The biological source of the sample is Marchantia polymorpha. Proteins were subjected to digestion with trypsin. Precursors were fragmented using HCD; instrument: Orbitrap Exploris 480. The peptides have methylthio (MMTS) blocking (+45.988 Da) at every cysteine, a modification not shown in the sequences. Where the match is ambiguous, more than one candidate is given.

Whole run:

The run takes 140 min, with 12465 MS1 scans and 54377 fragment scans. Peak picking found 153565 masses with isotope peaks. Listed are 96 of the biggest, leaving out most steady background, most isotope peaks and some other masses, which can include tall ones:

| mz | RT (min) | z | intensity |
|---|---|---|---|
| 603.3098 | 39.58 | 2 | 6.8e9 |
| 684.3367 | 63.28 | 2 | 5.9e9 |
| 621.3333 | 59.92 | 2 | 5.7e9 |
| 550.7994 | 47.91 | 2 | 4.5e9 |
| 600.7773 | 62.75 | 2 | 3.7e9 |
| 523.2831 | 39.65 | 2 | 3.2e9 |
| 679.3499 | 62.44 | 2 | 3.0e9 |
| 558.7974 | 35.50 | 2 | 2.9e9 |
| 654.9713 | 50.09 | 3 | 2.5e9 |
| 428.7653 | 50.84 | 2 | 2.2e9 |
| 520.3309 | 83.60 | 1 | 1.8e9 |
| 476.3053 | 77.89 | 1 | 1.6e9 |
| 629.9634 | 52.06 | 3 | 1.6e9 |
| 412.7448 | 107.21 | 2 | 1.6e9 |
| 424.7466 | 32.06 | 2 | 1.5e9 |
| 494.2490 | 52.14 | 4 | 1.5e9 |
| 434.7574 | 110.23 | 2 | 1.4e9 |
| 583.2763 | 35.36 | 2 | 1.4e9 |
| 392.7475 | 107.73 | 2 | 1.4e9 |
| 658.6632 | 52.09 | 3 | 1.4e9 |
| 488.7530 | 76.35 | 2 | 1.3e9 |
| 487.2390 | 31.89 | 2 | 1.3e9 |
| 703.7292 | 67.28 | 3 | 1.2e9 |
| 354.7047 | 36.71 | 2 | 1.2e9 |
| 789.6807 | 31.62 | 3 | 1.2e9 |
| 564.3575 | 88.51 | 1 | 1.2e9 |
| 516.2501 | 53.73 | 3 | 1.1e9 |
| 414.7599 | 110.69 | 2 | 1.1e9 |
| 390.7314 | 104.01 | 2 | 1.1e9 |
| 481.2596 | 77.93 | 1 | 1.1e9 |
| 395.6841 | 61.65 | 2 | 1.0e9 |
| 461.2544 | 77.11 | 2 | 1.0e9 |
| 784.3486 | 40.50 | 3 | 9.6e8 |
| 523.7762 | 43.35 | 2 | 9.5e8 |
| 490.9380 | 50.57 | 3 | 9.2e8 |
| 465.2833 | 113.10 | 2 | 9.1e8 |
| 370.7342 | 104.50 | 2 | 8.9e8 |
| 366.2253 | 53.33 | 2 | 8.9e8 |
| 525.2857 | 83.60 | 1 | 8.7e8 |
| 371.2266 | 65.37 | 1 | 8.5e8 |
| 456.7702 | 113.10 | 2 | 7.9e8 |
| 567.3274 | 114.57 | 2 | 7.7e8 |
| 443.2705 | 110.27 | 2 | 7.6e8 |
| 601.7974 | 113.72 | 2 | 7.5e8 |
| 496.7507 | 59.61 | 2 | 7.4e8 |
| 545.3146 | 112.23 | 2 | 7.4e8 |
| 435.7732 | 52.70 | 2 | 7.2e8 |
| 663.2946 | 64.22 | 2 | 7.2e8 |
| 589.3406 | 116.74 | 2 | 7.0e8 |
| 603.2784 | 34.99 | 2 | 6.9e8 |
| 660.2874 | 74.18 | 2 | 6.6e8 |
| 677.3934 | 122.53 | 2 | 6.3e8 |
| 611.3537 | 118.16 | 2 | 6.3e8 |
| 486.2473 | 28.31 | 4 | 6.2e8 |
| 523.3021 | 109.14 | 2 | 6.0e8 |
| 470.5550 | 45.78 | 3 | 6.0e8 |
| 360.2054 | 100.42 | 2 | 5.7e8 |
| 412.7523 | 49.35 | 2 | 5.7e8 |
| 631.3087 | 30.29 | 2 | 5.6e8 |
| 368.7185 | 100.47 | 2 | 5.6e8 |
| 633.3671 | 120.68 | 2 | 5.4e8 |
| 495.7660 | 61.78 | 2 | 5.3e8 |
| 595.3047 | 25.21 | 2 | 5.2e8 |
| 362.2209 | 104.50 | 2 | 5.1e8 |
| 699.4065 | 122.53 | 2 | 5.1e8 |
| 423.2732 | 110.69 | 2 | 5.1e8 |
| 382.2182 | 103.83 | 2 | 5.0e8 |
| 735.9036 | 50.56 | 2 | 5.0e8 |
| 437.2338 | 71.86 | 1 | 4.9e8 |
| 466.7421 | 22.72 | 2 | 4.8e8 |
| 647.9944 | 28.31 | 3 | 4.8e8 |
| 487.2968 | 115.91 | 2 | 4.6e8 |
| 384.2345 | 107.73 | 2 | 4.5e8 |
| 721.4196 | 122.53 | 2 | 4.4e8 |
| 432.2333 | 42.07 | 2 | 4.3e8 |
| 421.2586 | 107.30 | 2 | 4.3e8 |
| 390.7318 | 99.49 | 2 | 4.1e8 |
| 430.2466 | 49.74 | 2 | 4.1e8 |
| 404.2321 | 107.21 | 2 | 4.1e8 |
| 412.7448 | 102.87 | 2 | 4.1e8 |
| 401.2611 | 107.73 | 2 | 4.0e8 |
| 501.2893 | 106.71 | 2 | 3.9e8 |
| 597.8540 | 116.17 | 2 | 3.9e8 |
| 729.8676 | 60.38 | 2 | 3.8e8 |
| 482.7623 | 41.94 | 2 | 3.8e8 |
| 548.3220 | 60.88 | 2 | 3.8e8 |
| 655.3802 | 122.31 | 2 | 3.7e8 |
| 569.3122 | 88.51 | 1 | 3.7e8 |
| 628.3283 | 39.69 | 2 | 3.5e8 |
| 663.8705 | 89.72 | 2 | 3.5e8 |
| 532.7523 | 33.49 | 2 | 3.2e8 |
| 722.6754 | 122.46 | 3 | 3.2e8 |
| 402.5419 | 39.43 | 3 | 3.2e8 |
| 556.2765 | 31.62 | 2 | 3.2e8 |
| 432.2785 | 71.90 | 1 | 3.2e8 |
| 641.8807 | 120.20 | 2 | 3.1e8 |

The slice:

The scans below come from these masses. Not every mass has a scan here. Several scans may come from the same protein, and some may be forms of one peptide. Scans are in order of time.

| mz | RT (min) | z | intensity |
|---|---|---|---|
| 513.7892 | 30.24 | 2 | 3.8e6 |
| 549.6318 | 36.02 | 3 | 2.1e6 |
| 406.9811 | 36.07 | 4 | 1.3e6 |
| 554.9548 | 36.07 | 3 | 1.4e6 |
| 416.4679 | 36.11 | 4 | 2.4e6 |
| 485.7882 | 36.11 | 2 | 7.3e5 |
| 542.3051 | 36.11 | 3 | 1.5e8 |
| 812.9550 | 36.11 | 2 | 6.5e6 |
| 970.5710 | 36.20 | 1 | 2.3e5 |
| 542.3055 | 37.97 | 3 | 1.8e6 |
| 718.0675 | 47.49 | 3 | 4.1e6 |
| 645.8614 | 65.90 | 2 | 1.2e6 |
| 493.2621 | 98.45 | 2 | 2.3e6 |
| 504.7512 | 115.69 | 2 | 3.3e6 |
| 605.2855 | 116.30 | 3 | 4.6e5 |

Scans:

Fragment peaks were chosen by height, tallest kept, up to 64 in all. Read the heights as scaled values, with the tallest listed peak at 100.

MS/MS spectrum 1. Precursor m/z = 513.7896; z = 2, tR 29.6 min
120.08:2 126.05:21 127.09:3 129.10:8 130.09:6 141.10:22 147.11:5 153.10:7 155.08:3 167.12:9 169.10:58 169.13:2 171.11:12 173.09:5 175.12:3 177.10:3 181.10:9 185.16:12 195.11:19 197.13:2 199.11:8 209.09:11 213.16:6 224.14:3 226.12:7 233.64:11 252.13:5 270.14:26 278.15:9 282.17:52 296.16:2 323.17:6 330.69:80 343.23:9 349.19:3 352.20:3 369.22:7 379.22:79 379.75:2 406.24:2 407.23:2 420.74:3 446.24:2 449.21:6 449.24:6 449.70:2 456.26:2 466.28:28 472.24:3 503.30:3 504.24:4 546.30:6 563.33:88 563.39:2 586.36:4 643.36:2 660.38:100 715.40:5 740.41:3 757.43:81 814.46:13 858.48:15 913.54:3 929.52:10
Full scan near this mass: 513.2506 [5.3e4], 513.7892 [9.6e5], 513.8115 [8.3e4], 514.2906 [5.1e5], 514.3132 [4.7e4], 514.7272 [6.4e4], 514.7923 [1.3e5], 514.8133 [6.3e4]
Labelled peaks: 175.12 = y1 +R, 369.22 = y3 +PP, 466.28 = y4 +P, 563.33 = y5 +P, 282.17 = y5^2+, 660.38 = y6 +P, 330.69 = y6^2+, 757.43 = y7 +P, 379.22 = y7^2+, 858.48 = y8 +T, 929.52 = y9 +A, 169.10 = b2 +PA, 270.14 = b3 +T, 352.20 = y3-17, 546.30 = y5-17, 643.36 = y6-17, 740.41 = y7-17, 420.74 = y8-18^2+, 456.26 = y9-18^2+, 252.13 = b3-18, 349.19 = b4-18, 446.24 = b5-18, 141.10 = a2, 155.08 = int(AT-18), 167.12 = int(PP-28), 171.11 = int(TP-28), 173.09 = int(AT), 181.10 = int(TP-18), 195.11 = int(PP), 199.11 = int(TP), 278.15 = int(TPP-18), 296.16 = int(TPP)
Match: PATPPPPPPR [confident, 99%]
Protein: dihydrolipoyllysine-residue succinyltransferase (AXG93_3426s1290, A0A176VF59)

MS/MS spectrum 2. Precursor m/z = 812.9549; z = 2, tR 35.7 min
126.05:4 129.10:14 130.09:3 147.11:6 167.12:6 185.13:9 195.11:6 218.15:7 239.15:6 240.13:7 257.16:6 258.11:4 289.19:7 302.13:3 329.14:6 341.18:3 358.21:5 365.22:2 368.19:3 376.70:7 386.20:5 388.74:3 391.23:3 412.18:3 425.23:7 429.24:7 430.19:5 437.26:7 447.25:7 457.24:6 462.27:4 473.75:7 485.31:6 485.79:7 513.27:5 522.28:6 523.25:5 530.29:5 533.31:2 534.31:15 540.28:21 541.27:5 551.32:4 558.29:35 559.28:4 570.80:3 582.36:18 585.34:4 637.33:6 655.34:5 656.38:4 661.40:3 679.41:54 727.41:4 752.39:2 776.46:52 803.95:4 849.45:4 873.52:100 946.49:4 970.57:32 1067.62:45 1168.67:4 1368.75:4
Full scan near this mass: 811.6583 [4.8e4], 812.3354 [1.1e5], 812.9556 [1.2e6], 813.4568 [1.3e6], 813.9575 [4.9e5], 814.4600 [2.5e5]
Labelled peaks: 147.11 = y1 +K, 218.15 = y2 +A, 289.19 = y3 +A, 485.31 = y5 +PV, 582.36 = y6 +P, 679.41 = y7 +P, 776.46 = y8 +P, 388.74 = y8^2+, 873.52 = y9 +P, 437.26 = y9^2+, 970.57 = y10 +P, 485.79 = y10^2+, 1067.62 = y11 +P, 534.31 = y11^2+, 1168.67 = y12 +T, 1368.75 = y14 +EA, 257.16 = b2 +KQ, 386.20 = b3 +E, 457.24 = b4 +A, 558.29 = b5 +T, 655.34 = b6 +P, 752.39 = b7 +P, 849.45 = b8 +P, 425.23 = b8^2+, 946.49 = b9 +P, 473.75 = b9^2+, 522.28 = b10^2+ +P, 570.80 = b11^2+ +P, 129.10 = y1-18, 130.09 = y1-17, 239.15 = b2-18, 240.13 = b2-17, 368.19 = b3-18, 540.28 = b5-18, 637.33 = b6-18, 513.27 = b10-18^2+, 358.21 = a3, 429.24 = a4, 530.29 = a5, 803.95 = precursor-18^2+, 167.12 = int(PP-28), 195.11 = int(PP), 258.11 = int(QE), 302.13 = int(EAT), 329.14 = int(QEA), 365.22 = int(PPVA), 391.23 = int(PPPV), 430.19 = int(QEAT), 462.27 = int(PPPVA), 533.31 = int(PPPVAA), 585.34 = int(PPPPPV)
Match: KQEATPPPPPPPVAAK [confident, 99%]
Protein: dihydrolipoyllysine-residue succinyltransferase (AXG93_3426s1290, A0A176VF59)

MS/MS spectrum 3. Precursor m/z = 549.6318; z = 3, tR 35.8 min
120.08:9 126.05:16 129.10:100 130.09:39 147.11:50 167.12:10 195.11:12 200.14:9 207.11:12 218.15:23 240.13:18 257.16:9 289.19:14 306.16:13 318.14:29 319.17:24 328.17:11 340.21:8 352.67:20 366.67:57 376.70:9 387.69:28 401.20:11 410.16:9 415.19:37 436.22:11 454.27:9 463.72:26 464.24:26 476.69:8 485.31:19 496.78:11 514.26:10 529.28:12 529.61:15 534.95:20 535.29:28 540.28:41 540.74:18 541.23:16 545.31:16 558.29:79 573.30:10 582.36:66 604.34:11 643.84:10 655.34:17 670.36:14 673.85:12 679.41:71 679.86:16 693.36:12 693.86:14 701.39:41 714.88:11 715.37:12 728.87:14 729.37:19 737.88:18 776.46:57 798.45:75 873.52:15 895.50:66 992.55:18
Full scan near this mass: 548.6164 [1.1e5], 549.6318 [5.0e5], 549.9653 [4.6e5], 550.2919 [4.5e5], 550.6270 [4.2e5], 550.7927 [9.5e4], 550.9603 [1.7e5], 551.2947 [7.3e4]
Labelled peaks: no ion series assigned
Match: none found

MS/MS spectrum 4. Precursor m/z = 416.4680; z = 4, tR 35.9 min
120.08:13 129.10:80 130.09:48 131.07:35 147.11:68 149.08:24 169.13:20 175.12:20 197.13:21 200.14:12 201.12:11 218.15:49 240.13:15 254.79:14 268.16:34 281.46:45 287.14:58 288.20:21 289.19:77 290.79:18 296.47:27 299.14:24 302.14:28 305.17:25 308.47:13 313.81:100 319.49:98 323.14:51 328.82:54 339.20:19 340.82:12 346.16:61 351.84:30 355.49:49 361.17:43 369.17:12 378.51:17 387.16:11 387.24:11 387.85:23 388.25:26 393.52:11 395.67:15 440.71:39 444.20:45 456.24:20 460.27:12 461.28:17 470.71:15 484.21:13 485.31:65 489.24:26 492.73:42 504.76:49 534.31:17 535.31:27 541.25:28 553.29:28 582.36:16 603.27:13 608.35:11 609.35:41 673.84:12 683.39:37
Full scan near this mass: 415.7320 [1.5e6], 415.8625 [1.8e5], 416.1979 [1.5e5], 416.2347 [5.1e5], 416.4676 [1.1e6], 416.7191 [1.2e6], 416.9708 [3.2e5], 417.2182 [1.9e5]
Compared with scan 2, this peptide measures about 37.95 Da heavier. Shared peaks include that scan's y1, y2, y3, y5, y6 and y11^2+. Moved by the same mass, divided by the ion's charge: that scan's b8^2+ to 444.20, b9^2+ to 492.73, b10^2+ to 541.25.
Labelled peaks: 147.11 = y1 +K, 218.15 = y2 +A, 289.19 = y3 +A, 388.25 = y4 +V, 485.31 = y5 +P, 582.36 = y6 +P, 534.31 = y11^2+, 395.67 = b7^2+, 444.20 = b8^2+ +P, 492.73 = b9^2+ +P, 541.25 = b10^2+ +P, 129.10 = y1-18, 130.09 = y1-17, 200.14 = y2-18, 201.12 = y2-17, 240.13 = b2-17, 120.08 = b2-18^2+, 387.16 = b7-17^2+, 484.21 = b9-17^2+, 268.16 = int(PVA), 339.20 = int(PVAA)
Match: KQEATPPPPPPPVAAK and a calcium ion in place of two protons (+37.947 Da), position not fixed by the fragments [probable, 90%]
Protein: dihydrolipoyllysine-residue succinyltransferase (AXG93_3426s1290, A0A176VF59)

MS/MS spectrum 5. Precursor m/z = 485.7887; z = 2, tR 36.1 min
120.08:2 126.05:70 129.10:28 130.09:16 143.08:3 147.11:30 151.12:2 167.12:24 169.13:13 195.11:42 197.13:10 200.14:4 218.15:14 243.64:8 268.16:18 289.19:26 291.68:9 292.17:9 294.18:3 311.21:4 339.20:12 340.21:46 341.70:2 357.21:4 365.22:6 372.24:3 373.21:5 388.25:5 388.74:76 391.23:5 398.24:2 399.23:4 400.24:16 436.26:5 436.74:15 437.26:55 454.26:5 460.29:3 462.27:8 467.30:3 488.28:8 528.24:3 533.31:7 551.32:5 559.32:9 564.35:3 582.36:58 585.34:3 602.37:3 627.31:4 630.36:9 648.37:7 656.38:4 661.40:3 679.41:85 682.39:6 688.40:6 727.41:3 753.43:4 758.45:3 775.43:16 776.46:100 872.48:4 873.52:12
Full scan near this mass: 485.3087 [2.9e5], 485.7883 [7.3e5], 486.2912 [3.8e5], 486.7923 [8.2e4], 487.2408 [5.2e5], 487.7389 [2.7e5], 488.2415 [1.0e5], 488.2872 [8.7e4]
Against scan 2, this peptide measures about 654.33 Da lighter. The two peak together, so the shorter may have broken off the longer in the ion source. The peaks in common include that scan's y2, y3, y6, y7, y8, y8^2+, y9 and y9^2+. Moved by the same mass: that scan's b8 to 195.11 (b2 here), b9 to 292.17 (b3 here).
Labelled peaks: 147.11 = y1 +K, 218.15 = y2 +A, 289.19 = y3 +A, 388.25 = y4 +V, 582.36 = y6 +PP, 291.68 = y6^2+, 679.41 = y7 +P, 340.21 = y7^2+, 776.46 = y8 +P, 388.74 = y8^2+, 873.52 = y9 +P, 437.26 = y9^2+, 195.11 = b2 +PP, 292.17 = b3 +P, 682.39 = b7, 753.43 = b8 +A, 129.10 = y1-18, 130.09 = y1-17, 200.14 = y2-18, 167.12 = a2, 143.08 = int(AA), 169.13 = int(PV-28), 197.13 = int(PV), 268.16 = int(PVA), 294.18 = int(PPV), 339.20 = int(PVAA), 365.22 = int(PPVA), 391.23 = int(PPPV), 436.26 = int(PPVAA), 462.27 = int(PPPVA), 488.28 = int(PPPPV), 533.31 = int(PPPVAA), 559.32 = int(PPPPVA), 585.34 = int(PPPPPV)
Match: PPPPPPVAAK [confident, 99%]
Protein: dihydrolipoyllysine-residue succinyltransferase (AXG93_3426s1290, A0A176VF59)

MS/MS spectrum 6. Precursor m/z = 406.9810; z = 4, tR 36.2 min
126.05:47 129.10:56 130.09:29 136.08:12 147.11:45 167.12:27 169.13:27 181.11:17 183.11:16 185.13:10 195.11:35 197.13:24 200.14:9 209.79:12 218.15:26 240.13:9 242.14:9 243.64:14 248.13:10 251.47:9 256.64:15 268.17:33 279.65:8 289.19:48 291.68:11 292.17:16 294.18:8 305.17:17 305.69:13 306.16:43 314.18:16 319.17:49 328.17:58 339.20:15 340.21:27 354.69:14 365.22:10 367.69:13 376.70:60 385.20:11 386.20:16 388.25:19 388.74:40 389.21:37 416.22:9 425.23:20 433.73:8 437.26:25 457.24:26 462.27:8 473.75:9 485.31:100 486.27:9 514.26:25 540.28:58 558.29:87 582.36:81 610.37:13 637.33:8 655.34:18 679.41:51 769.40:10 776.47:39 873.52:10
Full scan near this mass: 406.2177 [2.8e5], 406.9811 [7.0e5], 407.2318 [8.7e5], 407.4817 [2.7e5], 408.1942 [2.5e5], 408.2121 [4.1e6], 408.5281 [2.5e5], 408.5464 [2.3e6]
The same neutral mass as scan 2, at another charge. The peaks in common include that scan's y3, y5, y6, y7, y8, y8^2+, y9 and y9^2+.
Labelled peaks: 147.11 = y1 +K, 218.15 = y2 +A, 289.19 = y3 +A, 388.25 = y4 +V, 485.31 = y5 +P, 582.36 = y6 +P, 291.68 = y6^2+, 679.41 = y7 +P, 340.21 = y7^2+, 776.47 = y8 +P, 388.74 = y8^2+, 873.52 = y9 +P, 437.26 = y9^2+, 386.20 = b3 +KQE, 457.24 = b4 +A, 558.29 = b5 +T, 279.65 = b5^2+, 655.34 = b6 +P, 328.17 = b6^2+, 376.70 = b7^2+ +P, 425.23 = b8^2+ +P, 473.75 = b9^2+ +P, 129.10 = y1-18, 130.09 = y1-17, 200.14 = y2-18, 240.13 = b2-17, 540.28 = b5-18, 637.33 = b6-18, 319.17 = b6-18^2+, 367.69 = b7-18^2+, 416.22 = b8-18^2+, 167.12 = int(PP-28), 169.13 = int(PV-28), 195.11 = int(PP), 197.13 = int(PV), 268.17 = int(PVA), 292.17 = int(PPP), 294.18 = int(PPV), 339.20 = int(PVAA), 365.22 = int(PPVA), 389.21 = int(PPPP), 462.27 = int(PPPVA), 486.27 = int(PPPPP)
Match: KQEATPPPPPPPVAAK [confident, 99%]
Protein: dihydrolipoyllysine-residue succinyltransferase (AXG93_3426s1290, A0A176VF59)

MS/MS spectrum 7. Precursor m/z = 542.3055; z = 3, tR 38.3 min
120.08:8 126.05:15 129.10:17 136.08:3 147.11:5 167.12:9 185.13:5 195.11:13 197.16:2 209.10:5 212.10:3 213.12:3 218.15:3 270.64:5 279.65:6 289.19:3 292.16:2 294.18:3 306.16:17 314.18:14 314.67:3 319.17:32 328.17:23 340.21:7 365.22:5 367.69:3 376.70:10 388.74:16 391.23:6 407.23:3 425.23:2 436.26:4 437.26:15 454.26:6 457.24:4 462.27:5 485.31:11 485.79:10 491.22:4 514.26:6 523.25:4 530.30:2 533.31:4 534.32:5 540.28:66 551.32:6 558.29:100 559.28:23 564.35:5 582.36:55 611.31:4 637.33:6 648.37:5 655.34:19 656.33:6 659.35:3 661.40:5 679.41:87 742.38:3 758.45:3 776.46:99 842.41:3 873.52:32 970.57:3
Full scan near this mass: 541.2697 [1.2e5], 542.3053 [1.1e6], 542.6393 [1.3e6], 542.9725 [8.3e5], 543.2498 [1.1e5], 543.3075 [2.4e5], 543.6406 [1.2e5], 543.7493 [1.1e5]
Same neutral mass as scan 6, at another charge, but 2 min later. The peaks in common include scan 6's y5, y6, y7, y7^2+, y8, y8^2+, y9 and y9^2+.
Labelled peaks: 147.11 = y1 +K, 218.15 = y2 +A, 289.19 = y3 +A, 485.31 = y5 +PV, 582.36 = y6 +P, 679.41 = y7 +P, 340.21 = y7^2+, 776.46 = y8 +P, 388.74 = y8^2+, 873.52 = y9 +P, 437.26 = y9^2+, 970.57 = y10 +P, 485.79 = y10^2+, 534.32 = y11^2+ +P, 457.24 = b4, 558.29 = b5 +T, 279.65 = b5^2+, 655.34 = b6 +P, 328.17 = b6^2+, 376.70 = b7^2+ +P, 425.23 = b8^2+ +P, 129.10 = y1-18, 120.08 = b2-18^2+, 540.28 = b5-18, 270.64 = b5-18^2+, 637.33 = b6-18, 319.17 = b6-18^2+, 367.69 = b7-18^2+, 167.12 = int(PP-28), 195.11 = int(PP), 292.16 = int(PPP), 294.18 = int(PPV), 365.22 = int(PPVA), 391.23 = int(PPPV), 436.26 = int(PPVAA), 462.27 = int(PPPVA), 533.31 = int(PPPVAA)
Match: KQEATPPPPPPPVAAK [confident, 99%]
Protein: dihydrolipoyllysine-residue succinyltransferase (AXG93_3426s1290, A0A176VF59)

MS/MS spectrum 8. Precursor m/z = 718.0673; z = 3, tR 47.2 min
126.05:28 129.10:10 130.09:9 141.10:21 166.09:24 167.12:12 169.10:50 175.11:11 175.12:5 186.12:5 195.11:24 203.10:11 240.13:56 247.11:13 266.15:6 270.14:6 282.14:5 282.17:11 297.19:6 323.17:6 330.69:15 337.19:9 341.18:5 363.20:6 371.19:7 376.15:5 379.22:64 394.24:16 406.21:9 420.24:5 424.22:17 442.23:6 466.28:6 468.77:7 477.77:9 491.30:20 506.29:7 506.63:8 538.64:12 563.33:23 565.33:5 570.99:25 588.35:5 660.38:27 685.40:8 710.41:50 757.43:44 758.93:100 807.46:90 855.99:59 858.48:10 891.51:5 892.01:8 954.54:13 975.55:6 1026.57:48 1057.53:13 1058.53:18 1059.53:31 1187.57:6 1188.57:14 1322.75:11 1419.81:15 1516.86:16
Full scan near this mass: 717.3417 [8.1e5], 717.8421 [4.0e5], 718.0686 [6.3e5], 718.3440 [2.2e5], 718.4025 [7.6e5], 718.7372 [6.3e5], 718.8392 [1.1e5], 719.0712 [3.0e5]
Against scan 1, the neutral mass is about 1125.62 Da heavier. The peaks in common include that scan's y4, y5, y5^2+, y6, y6^2+, y7, y7^2+ and y8.
Labelled peaks: 175.12 = y1 +R, 466.28 = y4 +PPP, 563.33 = y5 +P, 282.17 = y5^2+, 660.38 = y6 +P, 330.69 = y6^2+, 757.43 = y7 +P, 379.22 = y7^2+, 858.48 = y8 +T, 1026.57 = y10 +PA, 1322.75 = y13 +PAK, 1419.81 = y14 +P, 710.41 = y14^2+, 1516.86 = y15 +P, 758.93 = y15^2+, 807.46 = y16^2+ +P, 855.99 = y17^2+ +P, 891.51 = y18^2+ +A, 975.55 = y20^2+ +PA, 203.10 = b2 +TT, 371.19 = b4 +PA, 442.23 = b5 +A, 282.14 = b3-18, 424.22 = b5-18, 175.11 = a2, 141.10 = int(PA-28), 167.12 = int(PP-28), 169.10 = int(PA), 195.11 = int(PP), 240.13 = int(PAA), 266.15 = int(APP), 270.14 = int(TPA), 297.19 = int(PAK), 337.19 = int(PAAP), 341.18 = int(TPAA), 363.20 = int(APPP), 394.24 = int(PPAK), 491.30 = int(PPPAK), 588.35 = int(PPPPAK), 892.01 = y18^2+ M+1
Match: TTPAAPPPPPAKPATPPPPPPR [confident, 99%]
Protein: dihydrolipoyllysine-residue succinyltransferase (AXG93_3426s1290, A0A176VF59)

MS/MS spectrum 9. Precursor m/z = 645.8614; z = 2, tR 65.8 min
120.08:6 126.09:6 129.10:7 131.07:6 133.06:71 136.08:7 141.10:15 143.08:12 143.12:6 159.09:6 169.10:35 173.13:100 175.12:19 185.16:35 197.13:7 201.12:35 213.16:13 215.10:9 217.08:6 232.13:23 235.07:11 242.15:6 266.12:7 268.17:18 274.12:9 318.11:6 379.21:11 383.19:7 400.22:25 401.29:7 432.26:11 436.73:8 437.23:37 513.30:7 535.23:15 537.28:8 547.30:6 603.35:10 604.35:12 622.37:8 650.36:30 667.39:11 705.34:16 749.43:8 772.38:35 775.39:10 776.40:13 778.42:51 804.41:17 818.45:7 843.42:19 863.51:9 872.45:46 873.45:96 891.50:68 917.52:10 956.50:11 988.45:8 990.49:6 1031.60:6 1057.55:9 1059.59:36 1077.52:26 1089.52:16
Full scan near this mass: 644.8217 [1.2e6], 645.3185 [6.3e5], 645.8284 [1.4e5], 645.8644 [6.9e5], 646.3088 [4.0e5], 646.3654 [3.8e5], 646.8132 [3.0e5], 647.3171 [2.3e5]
Labelled peaks: 133.06 = y1 +N, 232.13 = y2 +V, 143.08 = b2 +AA, 242.15 = b3 +V, 400.22 = b5 +SA, 513.30 = b6 +L, 650.36 = b7 +H, 778.42 = b8 +Q, 891.50 = b9 +L, 1059.59 = b11 +PA, 215.10 = y2-17, 383.19 = y4-17, 622.37 = a7, 863.51 = a9, 1031.60 = a11, 268.17 = int(PAV), 379.21 = int(LHQ)
Match: AAVSALHQLPAVN [confident, 99%]
Protein: dihydrolipoyllysine-residue succinyltransferase (AXG93_3426s1290, A0A176VF59)

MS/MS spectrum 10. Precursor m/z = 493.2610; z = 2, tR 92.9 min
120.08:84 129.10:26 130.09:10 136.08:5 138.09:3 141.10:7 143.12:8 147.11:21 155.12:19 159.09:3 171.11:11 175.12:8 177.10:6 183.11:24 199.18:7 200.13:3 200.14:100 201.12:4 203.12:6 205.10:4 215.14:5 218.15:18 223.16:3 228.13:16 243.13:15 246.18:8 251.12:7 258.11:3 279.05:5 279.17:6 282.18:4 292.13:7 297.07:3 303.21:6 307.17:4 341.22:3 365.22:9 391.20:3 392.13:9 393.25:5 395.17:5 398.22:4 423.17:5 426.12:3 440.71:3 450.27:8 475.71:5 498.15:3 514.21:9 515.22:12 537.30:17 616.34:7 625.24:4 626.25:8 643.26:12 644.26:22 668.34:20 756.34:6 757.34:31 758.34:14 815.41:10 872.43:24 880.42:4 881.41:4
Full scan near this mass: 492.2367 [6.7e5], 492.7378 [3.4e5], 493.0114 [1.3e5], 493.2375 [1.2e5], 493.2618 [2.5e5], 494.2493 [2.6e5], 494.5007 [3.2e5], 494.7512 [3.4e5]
Labelled peaks: 147.11 = y1 +K, 246.18 = y2 +V, 393.25 = y3 +F, 450.27 = y4 +G, 537.30 = y5 +S, 668.34 = y6 +M, 815.41 = y7 +F, 872.43 = y8 +G, 171.11 = b2 +LG, 129.10 = y1-18, 130.09 = y1-17, 143.12 = a2, 292.13 = int(SGF), 391.20 = int(SGFV), 423.17 = int(GFMS), 120.08 = imm(F)
Match: LGFMSGFVK [confident, 99%]
Protein: dihydrolipoyllysine-residue succinyltransferase (AXG93_3426s1290, A0A176VF59)
Likely interfering peptide: NLIECFAK, 2+, precursor 492.24. Ions: 218.15 = y2, 228.13 = b2, 341.22 = b3, 365.22 = y3, 514.21 = y4, 643.26 = y5, 756.34 = y6

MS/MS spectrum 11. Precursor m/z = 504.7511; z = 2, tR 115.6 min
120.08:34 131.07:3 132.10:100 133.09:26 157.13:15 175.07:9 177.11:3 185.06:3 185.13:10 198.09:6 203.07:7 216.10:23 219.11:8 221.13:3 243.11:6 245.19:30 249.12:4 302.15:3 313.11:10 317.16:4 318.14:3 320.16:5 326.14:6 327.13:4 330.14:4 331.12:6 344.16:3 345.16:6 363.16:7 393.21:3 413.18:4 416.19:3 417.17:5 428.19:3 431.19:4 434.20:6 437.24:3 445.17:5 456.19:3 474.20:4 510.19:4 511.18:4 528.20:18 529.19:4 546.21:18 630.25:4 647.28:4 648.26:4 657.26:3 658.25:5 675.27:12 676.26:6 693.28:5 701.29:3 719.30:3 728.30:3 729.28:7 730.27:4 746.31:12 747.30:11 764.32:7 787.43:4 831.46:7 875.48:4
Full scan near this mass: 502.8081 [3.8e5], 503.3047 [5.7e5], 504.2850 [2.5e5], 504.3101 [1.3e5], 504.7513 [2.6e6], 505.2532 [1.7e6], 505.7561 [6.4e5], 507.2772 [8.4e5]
Labelled peaks: 132.10 = y1 +L, 245.19 = y2 +L, 203.07 = b2 +DS, 331.12 = b3 +Q, 445.17 = b4 +N, 546.21 = b5 +T, 693.28 = b6 +F, 764.32 = b7 +A, 185.06 = b2-18, 313.11 = b3-18, 528.20 = b5-18, 529.19 = b5-17, 675.27 = b6-18, 676.26 = b6-17, 746.31 = b7-18, 747.30 = b7-17, 175.07 = a2, 417.17 = a4, 157.13 = int(AL-28), 185.13 = int(AL), 198.09 = int(SQ-18), 216.10 = int(SQ), 219.11 = int(FA), 221.13 = int(TF-28), 243.11 = int(QN), 249.12 = int(TF), 302.15 = int(TFA-18), 320.16 = int(TFA), 326.14 = int(QNT-18), 330.14 = int(SQN), 344.16 = int(QNT), 345.16 = int(NTF-18), 363.16 = int(NTF), 431.19 = int(SQNT), 434.20 = int(NTFA), 120.08 = imm(F)
Match: DSQNTFALL [confident, 99%]
Protein: dihydrolipoyllysine-residue succinyltransferase (AXG93_3426s1290, A0A176VF59)

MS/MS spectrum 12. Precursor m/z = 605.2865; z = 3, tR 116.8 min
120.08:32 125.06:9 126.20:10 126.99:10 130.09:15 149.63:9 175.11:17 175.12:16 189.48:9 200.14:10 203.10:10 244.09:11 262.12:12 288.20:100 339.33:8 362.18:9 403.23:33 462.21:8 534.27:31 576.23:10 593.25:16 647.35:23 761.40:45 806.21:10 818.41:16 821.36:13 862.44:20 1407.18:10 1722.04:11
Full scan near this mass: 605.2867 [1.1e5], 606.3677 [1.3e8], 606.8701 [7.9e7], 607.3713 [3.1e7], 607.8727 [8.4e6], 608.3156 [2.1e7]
Labelled peaks: 175.12 = y1 +R, 288.20 = y2 +L, 403.23 = y3 +D, 534.27 = y4 +M, 647.35 = y5 +L, 761.40 = y6 +N, 862.44 = y7 +T, 203.10 = b2 +TT, 593.25 = b5 +FNE, 821.36 = b7 +ID, 576.23 = b5-17, 175.11 = a2, 244.09 = int(NE), 262.12 = int(FN), 120.08 = imm(F)
Match: TTFNEIDMTNLMDLR [confident, 99%]
Protein: dihydrolipoyllysine-residue succinyltransferase (AXG93_3426s1290, A0A176VF59)

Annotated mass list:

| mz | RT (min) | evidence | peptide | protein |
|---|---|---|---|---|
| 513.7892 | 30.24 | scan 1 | PATPPPPPPR | dihydrolipoyllysine-residue succinyltransferase (A0A176VF59) |
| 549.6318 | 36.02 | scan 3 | unknown | - |
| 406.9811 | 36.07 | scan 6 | KQEATPPPPPPPVAAK | dihydrolipoyllysine-residue succinyltransferase (A0A176VF59) |
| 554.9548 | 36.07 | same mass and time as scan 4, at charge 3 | KQEATPPPPPPPVAAK + a calcium ion in place of two protons (+37.947 Da) (site open) | dihydrolipoyllysine-residue succinyltransferase (A0A176VF59) |
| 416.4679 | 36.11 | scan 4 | KQEATPPPPPPPVAAK + a calcium ion in place of two protons (+37.947 Da) (site open) | dihydrolipoyllysine-residue succinyltransferase (A0A176VF59) |
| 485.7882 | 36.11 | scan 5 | PPPPPPVAAK | dihydrolipoyllysine-residue succinyltransferase (A0A176VF59) |
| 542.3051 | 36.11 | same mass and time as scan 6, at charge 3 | KQEATPPPPPPPVAAK | dihydrolipoyllysine-residue succinyltransferase (A0A176VF59) |
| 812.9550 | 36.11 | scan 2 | KQEATPPPPPPPVAAK | dihydrolipoyllysine-residue succinyltransferase (A0A176VF59) |
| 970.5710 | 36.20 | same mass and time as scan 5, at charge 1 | PPPPPPVAAK | dihydrolipoyllysine-residue succinyltransferase (A0A176VF59) |
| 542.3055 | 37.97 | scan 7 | KQEATPPPPPPPVAAK | dihydrolipoyllysine-residue succinyltransferase (A0A176VF59) |
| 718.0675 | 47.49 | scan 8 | TTPAAPPPPPAKPATPPPPPPR | dihydrolipoyllysine-residue succinyltransferase (A0A176VF59) |
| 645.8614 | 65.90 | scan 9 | AAVSALHQLPAVN | dihydrolipoyllysine-residue succinyltransferase (A0A176VF59) |
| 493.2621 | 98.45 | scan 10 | LGFMSGFVK | dihydrolipoyllysine-residue succinyltransferase (A0A176VF59) |
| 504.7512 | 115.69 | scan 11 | DSQNTFALL | dihydrolipoyllysine-residue succinyltransferase (A0A176VF59) |
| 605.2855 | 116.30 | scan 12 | TTFNEIDMTNLMDLR | dihydrolipoyllysine-residue succinyltransferase (A0A176VF59) |

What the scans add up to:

- Scans 1, 2, 4, 5, 6, 7, 8, 9, 10, 11 and 12: 8 peptides of dihydrolipoyllysine-residue succinyltransferase (AXG93_3426s1290, A0A176VF59). These scans cover residues 185-222, 257-280 and 295-316 of its 468 residues.